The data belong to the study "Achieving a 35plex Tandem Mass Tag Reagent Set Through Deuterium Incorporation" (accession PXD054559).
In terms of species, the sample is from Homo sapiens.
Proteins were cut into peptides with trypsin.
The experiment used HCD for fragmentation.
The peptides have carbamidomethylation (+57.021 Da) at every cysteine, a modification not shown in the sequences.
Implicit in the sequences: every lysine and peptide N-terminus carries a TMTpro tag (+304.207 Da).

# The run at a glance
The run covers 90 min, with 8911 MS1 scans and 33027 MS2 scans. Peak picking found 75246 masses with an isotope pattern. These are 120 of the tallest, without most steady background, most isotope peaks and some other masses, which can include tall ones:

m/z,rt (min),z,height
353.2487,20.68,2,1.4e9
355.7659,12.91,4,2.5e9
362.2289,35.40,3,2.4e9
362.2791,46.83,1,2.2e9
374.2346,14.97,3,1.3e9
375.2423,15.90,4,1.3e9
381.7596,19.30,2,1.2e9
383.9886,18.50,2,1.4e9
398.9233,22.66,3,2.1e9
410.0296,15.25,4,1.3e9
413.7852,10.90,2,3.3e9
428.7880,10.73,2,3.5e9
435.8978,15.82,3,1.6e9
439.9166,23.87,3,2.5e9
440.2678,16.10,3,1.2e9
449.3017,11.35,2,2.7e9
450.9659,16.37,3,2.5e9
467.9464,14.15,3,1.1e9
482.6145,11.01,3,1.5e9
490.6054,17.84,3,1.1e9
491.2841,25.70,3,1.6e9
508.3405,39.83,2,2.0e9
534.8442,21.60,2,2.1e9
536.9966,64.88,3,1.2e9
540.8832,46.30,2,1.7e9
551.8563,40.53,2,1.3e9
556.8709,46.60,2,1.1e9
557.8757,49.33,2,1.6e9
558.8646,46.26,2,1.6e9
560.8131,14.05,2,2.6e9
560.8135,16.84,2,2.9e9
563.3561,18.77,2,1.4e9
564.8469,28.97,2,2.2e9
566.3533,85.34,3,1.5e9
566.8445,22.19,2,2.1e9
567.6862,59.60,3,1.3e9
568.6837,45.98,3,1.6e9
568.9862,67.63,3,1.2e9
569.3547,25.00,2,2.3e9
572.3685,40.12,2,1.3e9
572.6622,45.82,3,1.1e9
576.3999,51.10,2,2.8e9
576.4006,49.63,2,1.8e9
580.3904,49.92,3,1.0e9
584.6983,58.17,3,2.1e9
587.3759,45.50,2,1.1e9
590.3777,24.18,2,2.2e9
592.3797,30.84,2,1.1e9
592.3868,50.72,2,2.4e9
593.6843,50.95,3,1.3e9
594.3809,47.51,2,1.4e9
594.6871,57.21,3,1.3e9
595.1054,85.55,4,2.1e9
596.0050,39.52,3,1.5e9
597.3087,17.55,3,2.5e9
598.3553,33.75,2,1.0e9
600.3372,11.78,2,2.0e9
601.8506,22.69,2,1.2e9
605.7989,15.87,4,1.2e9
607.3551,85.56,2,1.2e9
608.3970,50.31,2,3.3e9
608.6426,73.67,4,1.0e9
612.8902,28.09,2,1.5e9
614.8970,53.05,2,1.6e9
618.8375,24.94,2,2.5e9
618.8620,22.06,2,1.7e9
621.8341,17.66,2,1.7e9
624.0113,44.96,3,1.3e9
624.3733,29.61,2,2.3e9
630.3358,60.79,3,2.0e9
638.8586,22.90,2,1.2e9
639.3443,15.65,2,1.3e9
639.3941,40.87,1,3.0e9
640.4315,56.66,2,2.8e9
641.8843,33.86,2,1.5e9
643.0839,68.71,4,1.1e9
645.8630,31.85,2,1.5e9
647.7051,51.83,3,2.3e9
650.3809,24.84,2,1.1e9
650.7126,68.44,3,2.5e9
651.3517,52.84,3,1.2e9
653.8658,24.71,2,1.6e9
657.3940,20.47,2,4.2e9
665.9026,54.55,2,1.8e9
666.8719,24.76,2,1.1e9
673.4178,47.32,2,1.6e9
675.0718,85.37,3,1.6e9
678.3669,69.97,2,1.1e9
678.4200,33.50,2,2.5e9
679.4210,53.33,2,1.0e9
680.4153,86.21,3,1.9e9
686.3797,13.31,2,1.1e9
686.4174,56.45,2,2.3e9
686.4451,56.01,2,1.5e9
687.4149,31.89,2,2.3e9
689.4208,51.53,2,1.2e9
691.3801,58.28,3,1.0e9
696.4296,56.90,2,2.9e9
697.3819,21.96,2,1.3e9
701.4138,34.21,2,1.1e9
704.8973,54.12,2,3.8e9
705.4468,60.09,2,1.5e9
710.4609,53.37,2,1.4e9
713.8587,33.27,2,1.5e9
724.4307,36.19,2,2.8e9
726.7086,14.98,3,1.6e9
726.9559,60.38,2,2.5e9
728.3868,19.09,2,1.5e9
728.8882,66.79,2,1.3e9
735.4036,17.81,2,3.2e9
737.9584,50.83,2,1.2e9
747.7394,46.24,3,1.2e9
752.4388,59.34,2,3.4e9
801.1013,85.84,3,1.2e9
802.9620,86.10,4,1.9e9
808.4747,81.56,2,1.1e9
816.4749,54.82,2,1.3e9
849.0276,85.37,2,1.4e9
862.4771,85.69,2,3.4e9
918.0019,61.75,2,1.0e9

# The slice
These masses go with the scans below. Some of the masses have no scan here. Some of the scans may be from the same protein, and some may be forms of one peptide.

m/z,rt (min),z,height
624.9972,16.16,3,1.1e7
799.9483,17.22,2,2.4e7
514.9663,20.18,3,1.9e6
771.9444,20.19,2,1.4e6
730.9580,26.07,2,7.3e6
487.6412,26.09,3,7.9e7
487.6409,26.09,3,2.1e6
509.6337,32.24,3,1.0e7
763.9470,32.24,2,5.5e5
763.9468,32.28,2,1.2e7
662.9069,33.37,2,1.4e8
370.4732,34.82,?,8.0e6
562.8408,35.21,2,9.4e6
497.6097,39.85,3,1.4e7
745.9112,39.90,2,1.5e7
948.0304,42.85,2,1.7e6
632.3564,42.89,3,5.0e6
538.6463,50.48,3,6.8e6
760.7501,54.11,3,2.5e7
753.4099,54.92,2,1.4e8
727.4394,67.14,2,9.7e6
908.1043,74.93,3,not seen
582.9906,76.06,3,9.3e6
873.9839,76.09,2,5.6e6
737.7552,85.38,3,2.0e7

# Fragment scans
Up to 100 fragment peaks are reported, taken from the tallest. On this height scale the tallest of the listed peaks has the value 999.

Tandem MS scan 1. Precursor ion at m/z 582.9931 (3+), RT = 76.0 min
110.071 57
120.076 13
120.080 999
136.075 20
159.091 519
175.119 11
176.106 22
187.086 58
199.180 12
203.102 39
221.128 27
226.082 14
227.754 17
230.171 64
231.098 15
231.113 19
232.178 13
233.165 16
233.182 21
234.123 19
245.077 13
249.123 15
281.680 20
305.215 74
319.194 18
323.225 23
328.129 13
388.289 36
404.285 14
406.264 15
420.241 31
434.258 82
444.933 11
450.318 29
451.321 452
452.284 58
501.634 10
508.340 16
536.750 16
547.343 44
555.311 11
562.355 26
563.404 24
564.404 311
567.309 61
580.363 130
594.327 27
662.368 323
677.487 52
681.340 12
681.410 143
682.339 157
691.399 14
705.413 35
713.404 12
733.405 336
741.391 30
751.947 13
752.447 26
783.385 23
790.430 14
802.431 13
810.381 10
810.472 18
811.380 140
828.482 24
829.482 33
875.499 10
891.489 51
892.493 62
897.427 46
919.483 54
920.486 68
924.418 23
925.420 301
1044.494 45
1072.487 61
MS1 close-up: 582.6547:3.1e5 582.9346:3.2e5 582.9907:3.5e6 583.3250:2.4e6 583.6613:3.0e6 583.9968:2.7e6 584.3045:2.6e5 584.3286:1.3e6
Matches:
- EIDAWFTEK, near certain, 99%
Protein: Zinc fingers and homeoboxes protein 1 (ZHX1, Q9UKY1)
Ion assignments:
120.080: imm F
159.091: imm W
203.102: int TE-28
221.128: int FT-28
231.098: int TE
231.113: int FT-18
249.123: int FT
281.680: y2-18^2
305.215: intact tag
406.264: a1
434.258: b1
451.321: y1
547.343: b2
562.355: y2-18
580.363: y2
662.368: b3
681.410: y3
705.413: a4
733.405: b4
810.472: y4-18
828.482: y4
891.489: a5
919.483: b5

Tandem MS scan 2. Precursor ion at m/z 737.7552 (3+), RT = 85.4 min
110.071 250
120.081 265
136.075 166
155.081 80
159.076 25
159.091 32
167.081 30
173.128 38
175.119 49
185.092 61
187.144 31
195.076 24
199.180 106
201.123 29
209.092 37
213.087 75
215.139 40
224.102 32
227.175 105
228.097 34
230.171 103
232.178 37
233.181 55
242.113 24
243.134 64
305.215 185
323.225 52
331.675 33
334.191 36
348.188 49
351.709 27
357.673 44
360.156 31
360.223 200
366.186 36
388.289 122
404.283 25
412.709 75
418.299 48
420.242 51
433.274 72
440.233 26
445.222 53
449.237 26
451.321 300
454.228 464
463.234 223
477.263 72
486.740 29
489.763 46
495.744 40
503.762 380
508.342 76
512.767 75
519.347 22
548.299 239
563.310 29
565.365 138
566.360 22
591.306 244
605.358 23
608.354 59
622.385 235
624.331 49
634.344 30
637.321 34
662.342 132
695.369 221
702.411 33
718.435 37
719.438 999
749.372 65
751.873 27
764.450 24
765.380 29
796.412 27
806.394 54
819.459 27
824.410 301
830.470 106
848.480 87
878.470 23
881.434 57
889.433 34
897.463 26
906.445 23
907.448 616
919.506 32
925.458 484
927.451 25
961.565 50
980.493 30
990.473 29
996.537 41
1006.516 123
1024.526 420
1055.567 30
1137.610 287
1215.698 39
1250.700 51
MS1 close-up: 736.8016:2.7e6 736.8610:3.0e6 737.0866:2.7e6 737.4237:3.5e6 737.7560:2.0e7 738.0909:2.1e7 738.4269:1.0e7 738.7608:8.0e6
Matches:
- QDFETVLLLEPGNK, near certain, 99%
Protein: RNA polymerase II-associated protein 3 (RPAP3, Q9H6T3)
Ion assignments:
120.081: imm F
155.081: int PG
173.128: int TV-28
199.180: int LL-28
201.123: int TV
215.139: int LE-28
227.175: int LL
243.134: int LE
305.215: intact tag
351.709: y4-17^2
360.223: y4^2
433.274: b1
451.321: y1
548.299: b2
565.365: y2
605.358: y3-17
622.385: y3
695.369: b3
702.411: y4-17
719.438: y4
796.412: a4
806.394: b4-18
824.410: b4
830.470: y5-18
848.480: y5
897.463: a5
907.448: b5-18
925.458: b5
961.565: y6
996.537: a6
1006.516: b6-18
1024.526: b6
1137.610: b7
1250.700: b8

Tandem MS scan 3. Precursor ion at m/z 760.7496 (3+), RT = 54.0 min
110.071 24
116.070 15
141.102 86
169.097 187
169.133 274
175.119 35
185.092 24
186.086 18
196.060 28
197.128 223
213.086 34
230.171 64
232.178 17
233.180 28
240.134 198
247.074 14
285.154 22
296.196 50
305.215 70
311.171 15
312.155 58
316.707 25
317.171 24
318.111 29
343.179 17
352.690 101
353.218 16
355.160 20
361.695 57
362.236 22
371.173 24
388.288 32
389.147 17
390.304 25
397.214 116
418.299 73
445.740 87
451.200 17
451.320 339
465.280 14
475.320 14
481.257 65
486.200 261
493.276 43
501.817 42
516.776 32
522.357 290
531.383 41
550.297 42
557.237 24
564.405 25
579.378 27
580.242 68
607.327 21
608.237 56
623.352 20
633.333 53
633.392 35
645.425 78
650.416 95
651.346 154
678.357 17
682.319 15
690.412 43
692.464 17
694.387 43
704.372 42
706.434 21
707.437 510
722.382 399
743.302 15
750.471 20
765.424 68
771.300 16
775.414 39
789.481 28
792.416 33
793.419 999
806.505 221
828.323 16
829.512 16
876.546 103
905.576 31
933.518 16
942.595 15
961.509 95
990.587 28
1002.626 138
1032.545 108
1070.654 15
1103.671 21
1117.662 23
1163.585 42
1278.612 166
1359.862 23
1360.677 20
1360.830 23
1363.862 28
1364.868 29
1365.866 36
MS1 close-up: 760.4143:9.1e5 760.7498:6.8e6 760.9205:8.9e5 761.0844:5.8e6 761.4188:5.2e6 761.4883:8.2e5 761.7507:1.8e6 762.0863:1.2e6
Matches:
- GMGTAAPAAMDPVVGQAK, near certain, 99%
Protein: Nonsense-mediated mRNA decay factor SMG9 (SMG9, Q9H0W8)
Ion assignments:
141.102: int AP-28
169.097: int AP
169.133: int PV-28
185.092: int DP-28
186.086: int GQ
197.128: int PV
213.086: int DP
240.134: int AAP
247.074: int MD
285.154: int VGQ
296.196: int PVV
305.215: intact tag
311.171: int AAPA
312.155: int DPV
318.111: int AMD
353.218: int PVVG
362.236: b1
371.173: int PAAM
389.147: int AAMD
451.320: y1
465.280: a2
486.200: int PAAMD
493.276: b2
501.817: y7^2
522.357: y2
550.297: b3
623.352: a4
633.333: b4-18
633.392: y3-17
650.416: y3
651.346: b4
690.412: y4-17
694.387: a5
704.372: b5-18
707.437: y4
722.382: b5
765.424: a6
775.414: b6-18
789.481: y5-17
793.419: b6
806.505: y5
905.576: y6
933.518: a8
961.509: b8
1002.626: y7
1032.545: b9
1117.662: y8
1163.585: b10
1278.612: b11
Probably mixed in: LLNPSLQK, 2+, precursor 760.99. Ions: b2 531.383, y2 579.378, b3 645.425, y3 692.464, b5 829.512, y5 876.546, b6 942.595, y6 990.587, b7 1070.654, y7 1103.671

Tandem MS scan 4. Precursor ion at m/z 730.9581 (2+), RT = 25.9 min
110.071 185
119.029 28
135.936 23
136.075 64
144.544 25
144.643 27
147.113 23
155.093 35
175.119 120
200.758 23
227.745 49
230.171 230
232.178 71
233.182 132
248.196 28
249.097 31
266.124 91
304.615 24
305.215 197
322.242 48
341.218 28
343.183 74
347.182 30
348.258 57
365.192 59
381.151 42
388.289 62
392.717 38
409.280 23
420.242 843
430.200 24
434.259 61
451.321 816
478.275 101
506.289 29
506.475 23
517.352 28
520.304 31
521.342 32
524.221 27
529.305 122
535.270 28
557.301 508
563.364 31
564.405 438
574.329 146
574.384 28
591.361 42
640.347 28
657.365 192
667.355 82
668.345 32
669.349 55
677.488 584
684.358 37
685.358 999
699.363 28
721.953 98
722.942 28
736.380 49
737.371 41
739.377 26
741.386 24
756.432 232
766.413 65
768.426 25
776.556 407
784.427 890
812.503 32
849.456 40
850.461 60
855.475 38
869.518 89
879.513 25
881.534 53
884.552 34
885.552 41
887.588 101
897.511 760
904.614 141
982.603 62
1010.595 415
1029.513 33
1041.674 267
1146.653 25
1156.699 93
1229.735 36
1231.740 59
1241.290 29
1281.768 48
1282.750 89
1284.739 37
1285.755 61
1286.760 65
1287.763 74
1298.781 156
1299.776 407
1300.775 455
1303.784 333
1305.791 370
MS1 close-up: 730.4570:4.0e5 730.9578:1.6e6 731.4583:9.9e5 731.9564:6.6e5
Matches:
- DHQVLIK, near certain, 99%
Protein: Quinone oxidoreductase (CRYZ, Q08257)
Ion assignments:
110.071: imm H
266.124: int HQ
305.215: intact tag
341.218: int QVL
365.192: int HQV
392.717: b4^2
420.242: b1
451.321: y1
478.275: int HQVL
521.342: y6^2
529.305: a2
557.301: b2
564.405: y2
657.365: a3
667.355: b3-18
677.488: y3
685.358: b3
721.953: prec-18^2
756.432: a4
766.413: b4-18
776.556: y4
784.427: b4
869.518: a5
887.588: y5-17
897.511: b5
904.614: y5
982.603: a6
1010.595: b6
1041.674: y6

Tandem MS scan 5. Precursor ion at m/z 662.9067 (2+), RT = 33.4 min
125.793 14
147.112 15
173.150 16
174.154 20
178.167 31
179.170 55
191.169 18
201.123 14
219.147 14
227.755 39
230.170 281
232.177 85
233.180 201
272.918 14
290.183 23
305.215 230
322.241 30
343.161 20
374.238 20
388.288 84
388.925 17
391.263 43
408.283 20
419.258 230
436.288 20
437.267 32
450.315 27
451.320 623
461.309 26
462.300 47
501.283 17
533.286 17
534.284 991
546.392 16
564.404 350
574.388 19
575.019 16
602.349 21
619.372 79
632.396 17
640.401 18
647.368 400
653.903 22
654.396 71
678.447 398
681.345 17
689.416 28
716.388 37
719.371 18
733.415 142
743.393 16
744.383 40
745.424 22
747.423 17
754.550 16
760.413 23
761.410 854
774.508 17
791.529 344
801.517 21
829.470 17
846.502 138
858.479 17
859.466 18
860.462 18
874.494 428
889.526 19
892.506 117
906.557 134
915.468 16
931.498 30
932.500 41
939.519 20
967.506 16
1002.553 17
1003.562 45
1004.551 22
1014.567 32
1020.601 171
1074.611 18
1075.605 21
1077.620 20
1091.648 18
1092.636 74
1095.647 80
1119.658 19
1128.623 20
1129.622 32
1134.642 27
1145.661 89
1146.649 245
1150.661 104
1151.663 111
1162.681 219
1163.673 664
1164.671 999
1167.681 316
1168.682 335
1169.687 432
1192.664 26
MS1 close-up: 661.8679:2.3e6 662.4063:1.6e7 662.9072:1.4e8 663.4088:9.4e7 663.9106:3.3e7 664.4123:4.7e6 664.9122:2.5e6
Matches: not identified

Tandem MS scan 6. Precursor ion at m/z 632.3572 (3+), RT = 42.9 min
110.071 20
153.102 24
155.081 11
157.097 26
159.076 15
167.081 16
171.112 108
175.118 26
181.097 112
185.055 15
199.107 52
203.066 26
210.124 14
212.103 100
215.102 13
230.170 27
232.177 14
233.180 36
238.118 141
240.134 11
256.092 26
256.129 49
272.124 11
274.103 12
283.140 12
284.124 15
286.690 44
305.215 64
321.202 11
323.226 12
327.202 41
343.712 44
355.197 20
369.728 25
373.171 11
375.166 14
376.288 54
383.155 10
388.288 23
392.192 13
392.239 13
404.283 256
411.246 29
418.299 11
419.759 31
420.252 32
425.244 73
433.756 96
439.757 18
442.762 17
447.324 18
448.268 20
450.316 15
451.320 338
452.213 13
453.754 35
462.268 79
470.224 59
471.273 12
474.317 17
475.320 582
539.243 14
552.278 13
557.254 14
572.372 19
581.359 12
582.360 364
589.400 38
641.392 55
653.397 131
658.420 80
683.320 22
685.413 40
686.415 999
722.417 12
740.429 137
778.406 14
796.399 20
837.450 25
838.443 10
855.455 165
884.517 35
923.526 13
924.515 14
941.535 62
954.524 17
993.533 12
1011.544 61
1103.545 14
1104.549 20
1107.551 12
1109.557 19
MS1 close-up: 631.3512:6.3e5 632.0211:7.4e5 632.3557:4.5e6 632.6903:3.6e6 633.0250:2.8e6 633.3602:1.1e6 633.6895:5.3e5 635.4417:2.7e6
Matches:
- VAPNPTGVDSAMK, near certain, 99%
Protein: Epidermal growth factor-like protein 7 (EGFL7, Q9UHF1)
Ion assignments:
157.097: int GV
159.076: int TG
171.112: int PT-28
181.097: int PT-18
185.055: int DS-18
199.107: int PT
203.066: int DS
212.103: int PN
215.102: int VD
238.118: int PTG-18
256.092: int DSA-18
256.129: int PTG
272.124: int GVD
274.103: int DSA
283.140: int APN
305.215: intact tag
327.202: y3^2
355.197: int PTGV
373.171: int TGVD
376.288: a1
404.283: b1
447.324: a2
451.320: y1
470.224: int PTGVD
475.320: b2
557.254: int PTGVDS
572.372: b3
582.360: y2
653.397: y3
658.420: a4
686.415: b4
722.417: y4-18
740.429: y4
837.450: y5-18
855.455: y5
884.517: b6
923.526: b7-18
924.515: b7-17
941.535: b7
954.524: y6
993.533: y7-18
1011.544: y7

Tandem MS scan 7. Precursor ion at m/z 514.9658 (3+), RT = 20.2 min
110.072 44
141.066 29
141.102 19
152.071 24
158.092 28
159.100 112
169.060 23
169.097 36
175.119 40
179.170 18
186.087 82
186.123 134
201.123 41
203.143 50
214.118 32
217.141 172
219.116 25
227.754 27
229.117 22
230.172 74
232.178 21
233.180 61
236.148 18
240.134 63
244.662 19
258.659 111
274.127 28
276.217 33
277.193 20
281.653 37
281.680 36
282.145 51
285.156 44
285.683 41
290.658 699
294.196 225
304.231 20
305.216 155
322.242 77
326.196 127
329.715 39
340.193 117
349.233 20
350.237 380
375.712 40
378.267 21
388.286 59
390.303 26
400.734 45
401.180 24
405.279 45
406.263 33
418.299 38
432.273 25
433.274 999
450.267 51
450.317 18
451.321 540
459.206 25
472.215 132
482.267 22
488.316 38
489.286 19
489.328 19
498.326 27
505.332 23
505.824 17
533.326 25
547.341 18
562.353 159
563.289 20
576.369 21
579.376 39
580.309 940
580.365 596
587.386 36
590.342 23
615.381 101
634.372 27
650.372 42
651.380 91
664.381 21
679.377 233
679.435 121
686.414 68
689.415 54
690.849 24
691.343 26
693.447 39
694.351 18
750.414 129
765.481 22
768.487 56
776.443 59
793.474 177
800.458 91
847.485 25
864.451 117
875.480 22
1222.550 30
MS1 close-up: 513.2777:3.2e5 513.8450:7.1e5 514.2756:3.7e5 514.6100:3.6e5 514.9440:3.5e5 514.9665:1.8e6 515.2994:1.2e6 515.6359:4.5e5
Matches:
- QM(ox)VANVEK, near certain, 99%
Protein: Vesicle transport through interaction with t-SNAREs homolog 1A (VTI1A, Q96AJ9)
Ion assignments:
158.092: int AN-28
186.087: int AN
186.123: int NV-28
201.123: int VE-28
214.118: int NV
229.117: int VE
281.680: y2-18^2
285.156: int VAN
305.216: intact tag
405.279: a1
433.274: b1
451.321: y1
562.353: y2-18
580.309: b2
580.365: y2
615.381: b3-64
651.380: a3
679.377: b3
679.435: y3
686.414: b4-64
750.414: b4
776.443: y4-17
793.474: y4
800.458: b5-64
847.485: y5-17
864.451: b5

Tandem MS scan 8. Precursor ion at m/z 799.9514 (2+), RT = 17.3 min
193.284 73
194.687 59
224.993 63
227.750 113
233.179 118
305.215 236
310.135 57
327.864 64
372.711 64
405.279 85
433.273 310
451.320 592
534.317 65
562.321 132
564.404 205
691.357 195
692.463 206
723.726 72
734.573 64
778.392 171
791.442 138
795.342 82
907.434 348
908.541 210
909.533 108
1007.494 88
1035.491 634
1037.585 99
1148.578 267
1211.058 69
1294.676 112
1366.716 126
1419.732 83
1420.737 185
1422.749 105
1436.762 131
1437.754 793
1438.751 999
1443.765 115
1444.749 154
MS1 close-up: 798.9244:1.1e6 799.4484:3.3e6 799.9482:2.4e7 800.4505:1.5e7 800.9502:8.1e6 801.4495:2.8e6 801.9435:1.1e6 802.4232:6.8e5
Matches:
- QEESEQIK, near certain, 99%
Protein: Keratin, type II cytoskeletal 7 (KRT7, P08729) (or a close relative)
Ion assignments:
305.215: intact tag
405.279: a1
433.273: b1
451.320: y1
534.317: a2
562.321: b2
564.404: y2
691.357: b3
692.463: y3
778.392: b4
791.442: prec-17^2
907.434: b5
908.541: y5
1007.494: a6
1035.491: b6
1037.585: y6
1148.578: b7

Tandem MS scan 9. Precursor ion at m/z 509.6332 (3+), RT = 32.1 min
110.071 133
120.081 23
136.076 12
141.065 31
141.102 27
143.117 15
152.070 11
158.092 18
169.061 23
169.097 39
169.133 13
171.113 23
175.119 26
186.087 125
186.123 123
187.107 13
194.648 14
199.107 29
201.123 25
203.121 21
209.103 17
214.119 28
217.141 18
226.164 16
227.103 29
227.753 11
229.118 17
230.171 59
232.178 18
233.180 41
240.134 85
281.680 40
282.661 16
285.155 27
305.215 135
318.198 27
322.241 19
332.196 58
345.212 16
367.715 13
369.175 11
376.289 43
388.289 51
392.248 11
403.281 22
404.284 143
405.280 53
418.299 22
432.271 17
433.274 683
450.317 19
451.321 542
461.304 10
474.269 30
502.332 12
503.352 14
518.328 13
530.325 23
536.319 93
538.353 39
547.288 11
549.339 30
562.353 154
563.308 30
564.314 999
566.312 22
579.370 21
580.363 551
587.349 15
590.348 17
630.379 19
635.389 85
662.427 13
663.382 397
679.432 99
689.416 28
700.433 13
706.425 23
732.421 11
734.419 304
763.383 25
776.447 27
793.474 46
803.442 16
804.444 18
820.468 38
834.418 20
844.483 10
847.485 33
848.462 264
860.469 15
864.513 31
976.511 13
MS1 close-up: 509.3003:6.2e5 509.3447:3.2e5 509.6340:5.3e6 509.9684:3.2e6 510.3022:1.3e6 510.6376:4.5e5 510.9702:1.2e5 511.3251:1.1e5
Against scan 7, the neutral mass is about 16.00 Da lighter. Shared peaks include scan 7's b1, y1, y2, y3 and y4. Shifted by that mass: scan 7's b2 to 564.314, b3 to 663.382, b4 to 734.419, b5 to 848.462.
Matches:
- QMVANVEK, near certain, 99%
Protein: Vesicle transport through interaction with t-SNAREs homolog 1A (VTI1A, Q96AJ9)
Ion assignments:
143.117: int VA-28
158.092: int AN-28
171.113: int VA
186.087: int AN
186.123: int NV-28
201.123: int VE-28
214.119: int NV
226.164: y1^2
229.118: int VE
281.680: y2-18^2
285.155: int VAN
305.215: intact tag
405.280: a1
433.274: b1
451.321: y1
536.319: a2
547.288: b2-17
562.353: y2-18
564.314: b2
580.363: y2
635.389: a3
663.382: b3
679.432: y3
706.425: a4
734.419: b4
776.447: y4-17
793.474: y4
820.468: a5
847.485: y5-17
848.462: b5
864.513: y5

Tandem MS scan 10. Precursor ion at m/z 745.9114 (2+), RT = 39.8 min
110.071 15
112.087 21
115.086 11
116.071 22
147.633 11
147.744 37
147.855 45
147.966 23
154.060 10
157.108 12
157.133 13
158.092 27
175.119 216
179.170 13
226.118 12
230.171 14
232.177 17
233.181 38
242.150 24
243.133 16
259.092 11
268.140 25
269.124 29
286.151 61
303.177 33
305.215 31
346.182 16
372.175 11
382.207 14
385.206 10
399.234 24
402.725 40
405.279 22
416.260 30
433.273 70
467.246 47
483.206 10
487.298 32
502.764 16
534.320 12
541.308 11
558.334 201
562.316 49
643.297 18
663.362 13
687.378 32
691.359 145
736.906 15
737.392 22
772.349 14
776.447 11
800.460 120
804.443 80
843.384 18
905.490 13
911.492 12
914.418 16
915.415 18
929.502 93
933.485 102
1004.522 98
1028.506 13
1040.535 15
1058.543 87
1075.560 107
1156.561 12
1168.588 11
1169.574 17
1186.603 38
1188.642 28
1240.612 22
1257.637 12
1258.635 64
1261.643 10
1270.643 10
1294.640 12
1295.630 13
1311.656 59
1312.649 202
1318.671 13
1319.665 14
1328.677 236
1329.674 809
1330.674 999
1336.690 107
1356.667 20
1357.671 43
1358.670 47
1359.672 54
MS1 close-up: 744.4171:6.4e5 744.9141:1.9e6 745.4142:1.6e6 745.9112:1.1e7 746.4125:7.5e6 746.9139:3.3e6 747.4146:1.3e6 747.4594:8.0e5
Matches:
- QEELEAALQR, near certain, 99%
Protein: Keratin, type II cytoskeletal 7 (KRT7, P08729) (or a close relative)
Ion assignments:
112.087: imm R-17
157.108: y1-18
158.092: y1-17
175.119: y1
286.151: y2-17
303.177: y2
305.215: intact tag
372.175: int EEL
385.206: int LEAA
399.234: y3-17
405.279: a1
416.260: y3
433.273: b1
487.298: y4
534.320: a2
541.308: y5-17
558.334: y5
562.316: b2
663.362: a3
687.378: y6
691.359: b3
736.906: prec-18^2
737.392: prec-17^2
776.447: a4
800.460: y7
804.443: b4
905.490: a5
911.492: y8-18
929.502: y8
933.485: b5
1004.522: b6
1040.535: y9-18
1058.543: y9
1075.560: b7
1188.642: b8

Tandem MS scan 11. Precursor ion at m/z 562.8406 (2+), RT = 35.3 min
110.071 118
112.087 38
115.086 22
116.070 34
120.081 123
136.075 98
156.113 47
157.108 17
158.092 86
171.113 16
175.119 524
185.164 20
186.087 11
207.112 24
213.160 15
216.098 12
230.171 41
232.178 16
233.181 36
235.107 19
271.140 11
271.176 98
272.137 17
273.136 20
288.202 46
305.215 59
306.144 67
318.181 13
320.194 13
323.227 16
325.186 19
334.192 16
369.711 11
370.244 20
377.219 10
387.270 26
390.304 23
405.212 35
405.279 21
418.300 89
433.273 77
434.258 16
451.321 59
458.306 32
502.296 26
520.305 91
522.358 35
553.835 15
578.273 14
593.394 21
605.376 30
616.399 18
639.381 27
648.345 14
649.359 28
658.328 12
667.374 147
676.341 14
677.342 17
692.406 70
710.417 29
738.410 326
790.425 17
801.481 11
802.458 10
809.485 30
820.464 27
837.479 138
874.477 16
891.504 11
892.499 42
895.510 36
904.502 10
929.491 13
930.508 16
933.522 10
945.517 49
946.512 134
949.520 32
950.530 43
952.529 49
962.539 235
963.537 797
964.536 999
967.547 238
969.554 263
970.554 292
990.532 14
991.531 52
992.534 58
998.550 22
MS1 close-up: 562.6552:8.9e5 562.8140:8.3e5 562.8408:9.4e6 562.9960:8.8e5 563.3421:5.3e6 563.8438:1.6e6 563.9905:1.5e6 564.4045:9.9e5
Matches:
- QSFAVLR, near certain, 99%
Protein: Protein phosphatase Slingshot homolog 3 (SSH3, Q8TE77)
Ion assignments:
112.087: imm R-17
120.081: imm F
157.108: y1-18
158.092: y1-17
175.119: y1
271.176: y2-17
288.202: y2
305.215: intact tag
306.144: int SFA
318.181: int FAV
370.244: y3-17
387.270: y3
405.212: int SFAV
405.279: a1
433.273: b1
458.306: y4
502.296: b2-18
520.305: b2
553.835: prec-18^2
605.376: y5
639.381: a3
649.359: b3-18
667.374: b3
692.406: y6
710.417: a4
738.410: b4
809.485: a5
837.479: b5

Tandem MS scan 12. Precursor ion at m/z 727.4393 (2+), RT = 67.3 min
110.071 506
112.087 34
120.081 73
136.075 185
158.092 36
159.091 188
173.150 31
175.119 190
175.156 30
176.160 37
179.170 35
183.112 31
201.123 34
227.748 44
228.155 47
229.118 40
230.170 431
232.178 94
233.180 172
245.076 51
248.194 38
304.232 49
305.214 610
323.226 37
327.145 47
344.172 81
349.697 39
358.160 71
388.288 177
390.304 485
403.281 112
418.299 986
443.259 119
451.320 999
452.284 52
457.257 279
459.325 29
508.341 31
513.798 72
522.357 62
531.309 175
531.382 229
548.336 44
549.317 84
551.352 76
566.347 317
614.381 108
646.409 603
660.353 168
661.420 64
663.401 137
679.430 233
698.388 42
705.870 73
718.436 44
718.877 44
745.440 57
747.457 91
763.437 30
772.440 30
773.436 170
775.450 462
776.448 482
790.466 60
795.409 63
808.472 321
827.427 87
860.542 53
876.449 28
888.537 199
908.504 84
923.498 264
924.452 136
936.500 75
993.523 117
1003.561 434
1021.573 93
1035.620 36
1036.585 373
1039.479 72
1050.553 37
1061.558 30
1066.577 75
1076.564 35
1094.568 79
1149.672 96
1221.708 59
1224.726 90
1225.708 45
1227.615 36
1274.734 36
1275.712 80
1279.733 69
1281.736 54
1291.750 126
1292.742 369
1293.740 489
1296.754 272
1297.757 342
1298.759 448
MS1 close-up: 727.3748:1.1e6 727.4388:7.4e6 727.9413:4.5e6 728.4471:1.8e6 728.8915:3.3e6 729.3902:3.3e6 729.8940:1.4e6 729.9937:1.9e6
Matches:
- ILDELDK, near certain, 99%
Protein: RNA polymerase II-associated protein 3 (RPAP3, Q9H6T3)
Ion assignments:
305.214: intact tag
358.160: int LDE
390.304: a1
418.299: b1
451.320: y1
531.382: b2
548.336: y2-18
549.317: y2-17
566.347: y2
646.409: b3
661.420: y3-18
679.430: y3
718.436: prec-18^2
747.457: a4
775.450: b4
790.466: y4-18
808.472: y4
860.542: a5
888.537: b5
923.498: y5
1003.561: b6
1036.585: y6

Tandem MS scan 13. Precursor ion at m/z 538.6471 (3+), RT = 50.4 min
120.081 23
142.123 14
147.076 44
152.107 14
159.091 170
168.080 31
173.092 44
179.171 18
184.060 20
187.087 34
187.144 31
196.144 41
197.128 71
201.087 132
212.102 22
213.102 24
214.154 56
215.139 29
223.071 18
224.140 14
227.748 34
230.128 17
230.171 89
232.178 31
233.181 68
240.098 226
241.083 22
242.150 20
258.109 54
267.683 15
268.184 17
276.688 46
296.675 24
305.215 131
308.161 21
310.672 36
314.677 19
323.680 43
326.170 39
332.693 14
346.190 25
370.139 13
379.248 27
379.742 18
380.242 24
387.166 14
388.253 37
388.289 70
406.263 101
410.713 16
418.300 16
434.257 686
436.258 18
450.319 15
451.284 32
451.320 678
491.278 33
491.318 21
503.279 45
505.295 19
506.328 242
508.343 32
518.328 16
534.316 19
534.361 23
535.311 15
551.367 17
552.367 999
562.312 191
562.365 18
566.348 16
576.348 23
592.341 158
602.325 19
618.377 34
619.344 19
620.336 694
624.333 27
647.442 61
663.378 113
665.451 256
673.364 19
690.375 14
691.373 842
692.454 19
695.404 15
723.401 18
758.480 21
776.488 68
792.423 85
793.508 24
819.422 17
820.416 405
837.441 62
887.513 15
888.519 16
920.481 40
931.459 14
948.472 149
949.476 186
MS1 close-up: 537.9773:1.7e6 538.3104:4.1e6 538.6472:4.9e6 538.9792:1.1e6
Matches:
- EWAEQLTK as its M+1 isotope, near certain, 99%
Protein: SURP and G-patch domain-containing protein 1 (SUGP1, Q8IWZ8)
Ion assignments:
159.091: imm W
173.092: int AE-28
187.144: int LT-28
197.128: int LT-18
201.087: int AE
214.154: int QL-28
215.139: int LT
240.098: int EQ-18
242.150: int QL
258.109: int EQ
267.683: y2-18^2
268.184: y2-18^2 iso1
276.688: y2^2
305.215: intact tag
387.166: int WAE
388.253: y4-18^2
406.263: a1
434.257: b1
451.320: y1
534.361: y2-18
552.367: y2
592.341: a2
602.325: b2-18
620.336: b2
647.442: y3-18
663.378: a3
665.451: y3
673.364: b3-18
691.373: b3
776.488: y4-17
792.423: a4
793.508: y4
820.416: b4
920.481: a5
948.472: b5
949.476: b5 iso1

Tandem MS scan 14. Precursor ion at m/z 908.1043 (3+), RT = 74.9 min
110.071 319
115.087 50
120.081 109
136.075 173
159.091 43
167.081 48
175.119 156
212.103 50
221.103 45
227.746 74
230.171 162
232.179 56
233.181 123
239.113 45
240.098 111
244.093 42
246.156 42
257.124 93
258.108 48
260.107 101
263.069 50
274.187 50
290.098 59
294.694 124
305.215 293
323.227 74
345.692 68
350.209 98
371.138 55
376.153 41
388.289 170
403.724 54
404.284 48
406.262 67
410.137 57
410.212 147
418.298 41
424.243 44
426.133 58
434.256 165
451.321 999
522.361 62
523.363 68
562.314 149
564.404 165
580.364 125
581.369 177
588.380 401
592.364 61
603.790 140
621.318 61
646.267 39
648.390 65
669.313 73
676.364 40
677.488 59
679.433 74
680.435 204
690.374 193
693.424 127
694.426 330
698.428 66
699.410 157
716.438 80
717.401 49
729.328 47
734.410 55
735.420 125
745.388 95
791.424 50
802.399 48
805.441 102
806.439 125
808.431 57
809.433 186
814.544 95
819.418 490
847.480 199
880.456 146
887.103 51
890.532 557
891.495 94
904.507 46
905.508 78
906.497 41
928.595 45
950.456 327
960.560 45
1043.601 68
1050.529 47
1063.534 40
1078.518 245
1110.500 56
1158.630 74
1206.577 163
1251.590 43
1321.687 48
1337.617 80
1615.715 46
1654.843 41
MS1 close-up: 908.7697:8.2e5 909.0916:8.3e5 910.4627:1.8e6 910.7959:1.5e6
Matches:
- EQQEMQQMYDM(ox)IMQHK, near certain, 98%
Protein: SURP and G-patch domain-containing protein 1 (SUGP1, Q8IWZ8)
Ion assignments:
110.071: imm H
136.075: imm Y
294.694: y2^2
305.215: intact tag
350.209: y3-17^2
376.153: int DM(ox)I
406.262: a1
410.137: int MYD
424.243: y4^2
426.133: int YDM(ox)
434.256: b1
451.321: y1
562.314: b2
588.380: y2
690.374: b3
698.428: y3-18
699.410: y3-17
716.438: y3
791.424: a4
802.399: b4-17
819.418: b4
847.480: y4
950.456: b5
960.560: y5
1043.601: y6-64
1050.529: a6
1078.518: b6
1158.630: y7-64
1206.577: b7
1321.687: y8-64
1337.617: b8
1615.715: b10

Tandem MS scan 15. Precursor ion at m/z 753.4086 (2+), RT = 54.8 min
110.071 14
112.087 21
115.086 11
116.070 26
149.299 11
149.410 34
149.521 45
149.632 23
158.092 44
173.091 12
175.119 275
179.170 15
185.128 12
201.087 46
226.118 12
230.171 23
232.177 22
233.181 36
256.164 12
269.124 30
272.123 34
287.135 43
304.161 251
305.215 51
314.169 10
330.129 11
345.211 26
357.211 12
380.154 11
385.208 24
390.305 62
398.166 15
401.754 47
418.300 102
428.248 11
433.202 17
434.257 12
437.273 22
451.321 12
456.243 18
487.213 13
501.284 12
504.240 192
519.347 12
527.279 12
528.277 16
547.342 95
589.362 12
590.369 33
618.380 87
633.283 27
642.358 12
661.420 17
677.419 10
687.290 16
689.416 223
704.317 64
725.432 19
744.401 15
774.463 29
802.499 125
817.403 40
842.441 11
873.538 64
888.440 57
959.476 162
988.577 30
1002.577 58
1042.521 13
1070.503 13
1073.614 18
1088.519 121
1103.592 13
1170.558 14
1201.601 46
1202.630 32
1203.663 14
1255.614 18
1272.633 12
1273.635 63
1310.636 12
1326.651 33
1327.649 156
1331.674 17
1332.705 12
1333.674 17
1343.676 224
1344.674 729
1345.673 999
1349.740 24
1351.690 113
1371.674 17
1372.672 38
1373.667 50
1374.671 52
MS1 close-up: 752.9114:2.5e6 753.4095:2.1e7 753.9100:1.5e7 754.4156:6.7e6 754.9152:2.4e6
Matches:
- LEAAIAEAEER, near certain, 99%
Protein: Keratin, type II cytoskeletal 7 (KRT7, P08729) (or a close relative)
Ion assignments:
112.087: imm R-17
158.092: y1-17
175.119: y1
256.164: int AAI
272.123: int EAA
287.135: y2-17
304.161: y2
305.215: intact tag
314.169: int IAE
330.129: int EAE
385.208: int EAAI
390.305: a1
418.300: b1
433.202: y3
487.213: y4-17
504.240: y4
519.347: a2
547.342: b2
618.380: b3
633.283: y5
661.420: a4
687.290: y6-17
689.416: b4
704.317: y6
744.401: prec-18^2
802.499: b5
817.403: y7
873.538: b6
888.440: y8
959.476: y9
1002.577: b7
1070.503: y10-18
1073.614: b8
1088.519: y10

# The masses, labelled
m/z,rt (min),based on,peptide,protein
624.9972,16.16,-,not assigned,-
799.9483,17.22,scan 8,QEESEQIK,KRT7 (or a close relative)
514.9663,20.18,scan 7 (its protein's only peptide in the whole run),QM(ox)VANVEK,VTI1A (rests on one peptide)
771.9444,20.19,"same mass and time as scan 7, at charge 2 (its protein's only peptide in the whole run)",QM(ox)VANVEK,VTI1A (rests on one peptide)
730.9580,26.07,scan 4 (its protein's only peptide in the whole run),DHQVLIK,CRYZ (rests on one peptide)
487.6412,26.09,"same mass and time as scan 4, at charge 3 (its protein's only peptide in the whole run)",DHQVLIK,CRYZ (rests on one peptide)
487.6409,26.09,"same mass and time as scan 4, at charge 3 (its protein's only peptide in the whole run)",DHQVLIK,CRYZ (rests on one peptide)
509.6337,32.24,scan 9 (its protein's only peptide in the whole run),QMVANVEK,VTI1A (rests on one peptide)
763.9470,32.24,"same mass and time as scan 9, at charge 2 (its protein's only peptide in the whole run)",QMVANVEK,VTI1A (rests on one peptide)
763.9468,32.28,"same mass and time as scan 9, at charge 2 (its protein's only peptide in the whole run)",QMVANVEK,VTI1A (rests on one peptide)
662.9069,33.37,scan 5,not assigned,-
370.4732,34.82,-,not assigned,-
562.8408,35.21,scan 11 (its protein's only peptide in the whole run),QSFAVLR,SSH3 (rests on one peptide)
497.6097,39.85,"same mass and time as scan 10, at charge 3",QEELEAALQR,KRT7 (or a close relative)
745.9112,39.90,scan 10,QEELEAALQR,KRT7 (or a close relative)
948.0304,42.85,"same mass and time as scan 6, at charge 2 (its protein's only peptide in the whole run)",VAPNPTGVDSAMK,EGFL7 (rests on one peptide)
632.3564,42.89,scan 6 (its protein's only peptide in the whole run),VAPNPTGVDSAMK,EGFL7 (rests on one peptide)
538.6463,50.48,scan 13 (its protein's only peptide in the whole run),EWAEQLTK as its M+1 isotope,SUGP1 (rests on one peptide)
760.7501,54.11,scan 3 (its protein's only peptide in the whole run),GMGTAAPAAMDPVVGQAK,SMG9 (rests on one peptide)
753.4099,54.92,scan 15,LEAAIAEAEER,KRT7 (or a close relative)
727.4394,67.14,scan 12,ILDELDK,RPAP3
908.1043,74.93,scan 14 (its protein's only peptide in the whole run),EQQEMQQMYDM(ox)IMQHK,SUGP1 (rests on one peptide)
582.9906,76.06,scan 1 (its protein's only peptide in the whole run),EIDAWFTEK,ZHX1 (rests on one peptide)
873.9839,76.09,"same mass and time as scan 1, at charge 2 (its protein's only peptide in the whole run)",EIDAWFTEK,ZHX1 (rests on one peptide)
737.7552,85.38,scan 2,QDFETVLLLEPGNK,RPAP3

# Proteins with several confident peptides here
- Scans 2 and 12: 2 peptides of RNA polymerase II-associated protein 3 (RPAP3, Q9H6T3). These scans cover residues 101-107 and 371-384 of its 665 residues.
- Scans 8, 10 and 15: 3 peptides of Keratin, type II cytoskeletal 7 (KRT7, P08729). These scans cover residues 89-96, 332-342 and 354-363 of its 469 residues.
- Scans 13 and 14: 2 peptides of SURP and G-patch domain-containing protein 1 (SUGP1, Q8IWZ8). These scans cover residues 447-462 and 510-517 of its 645 residues.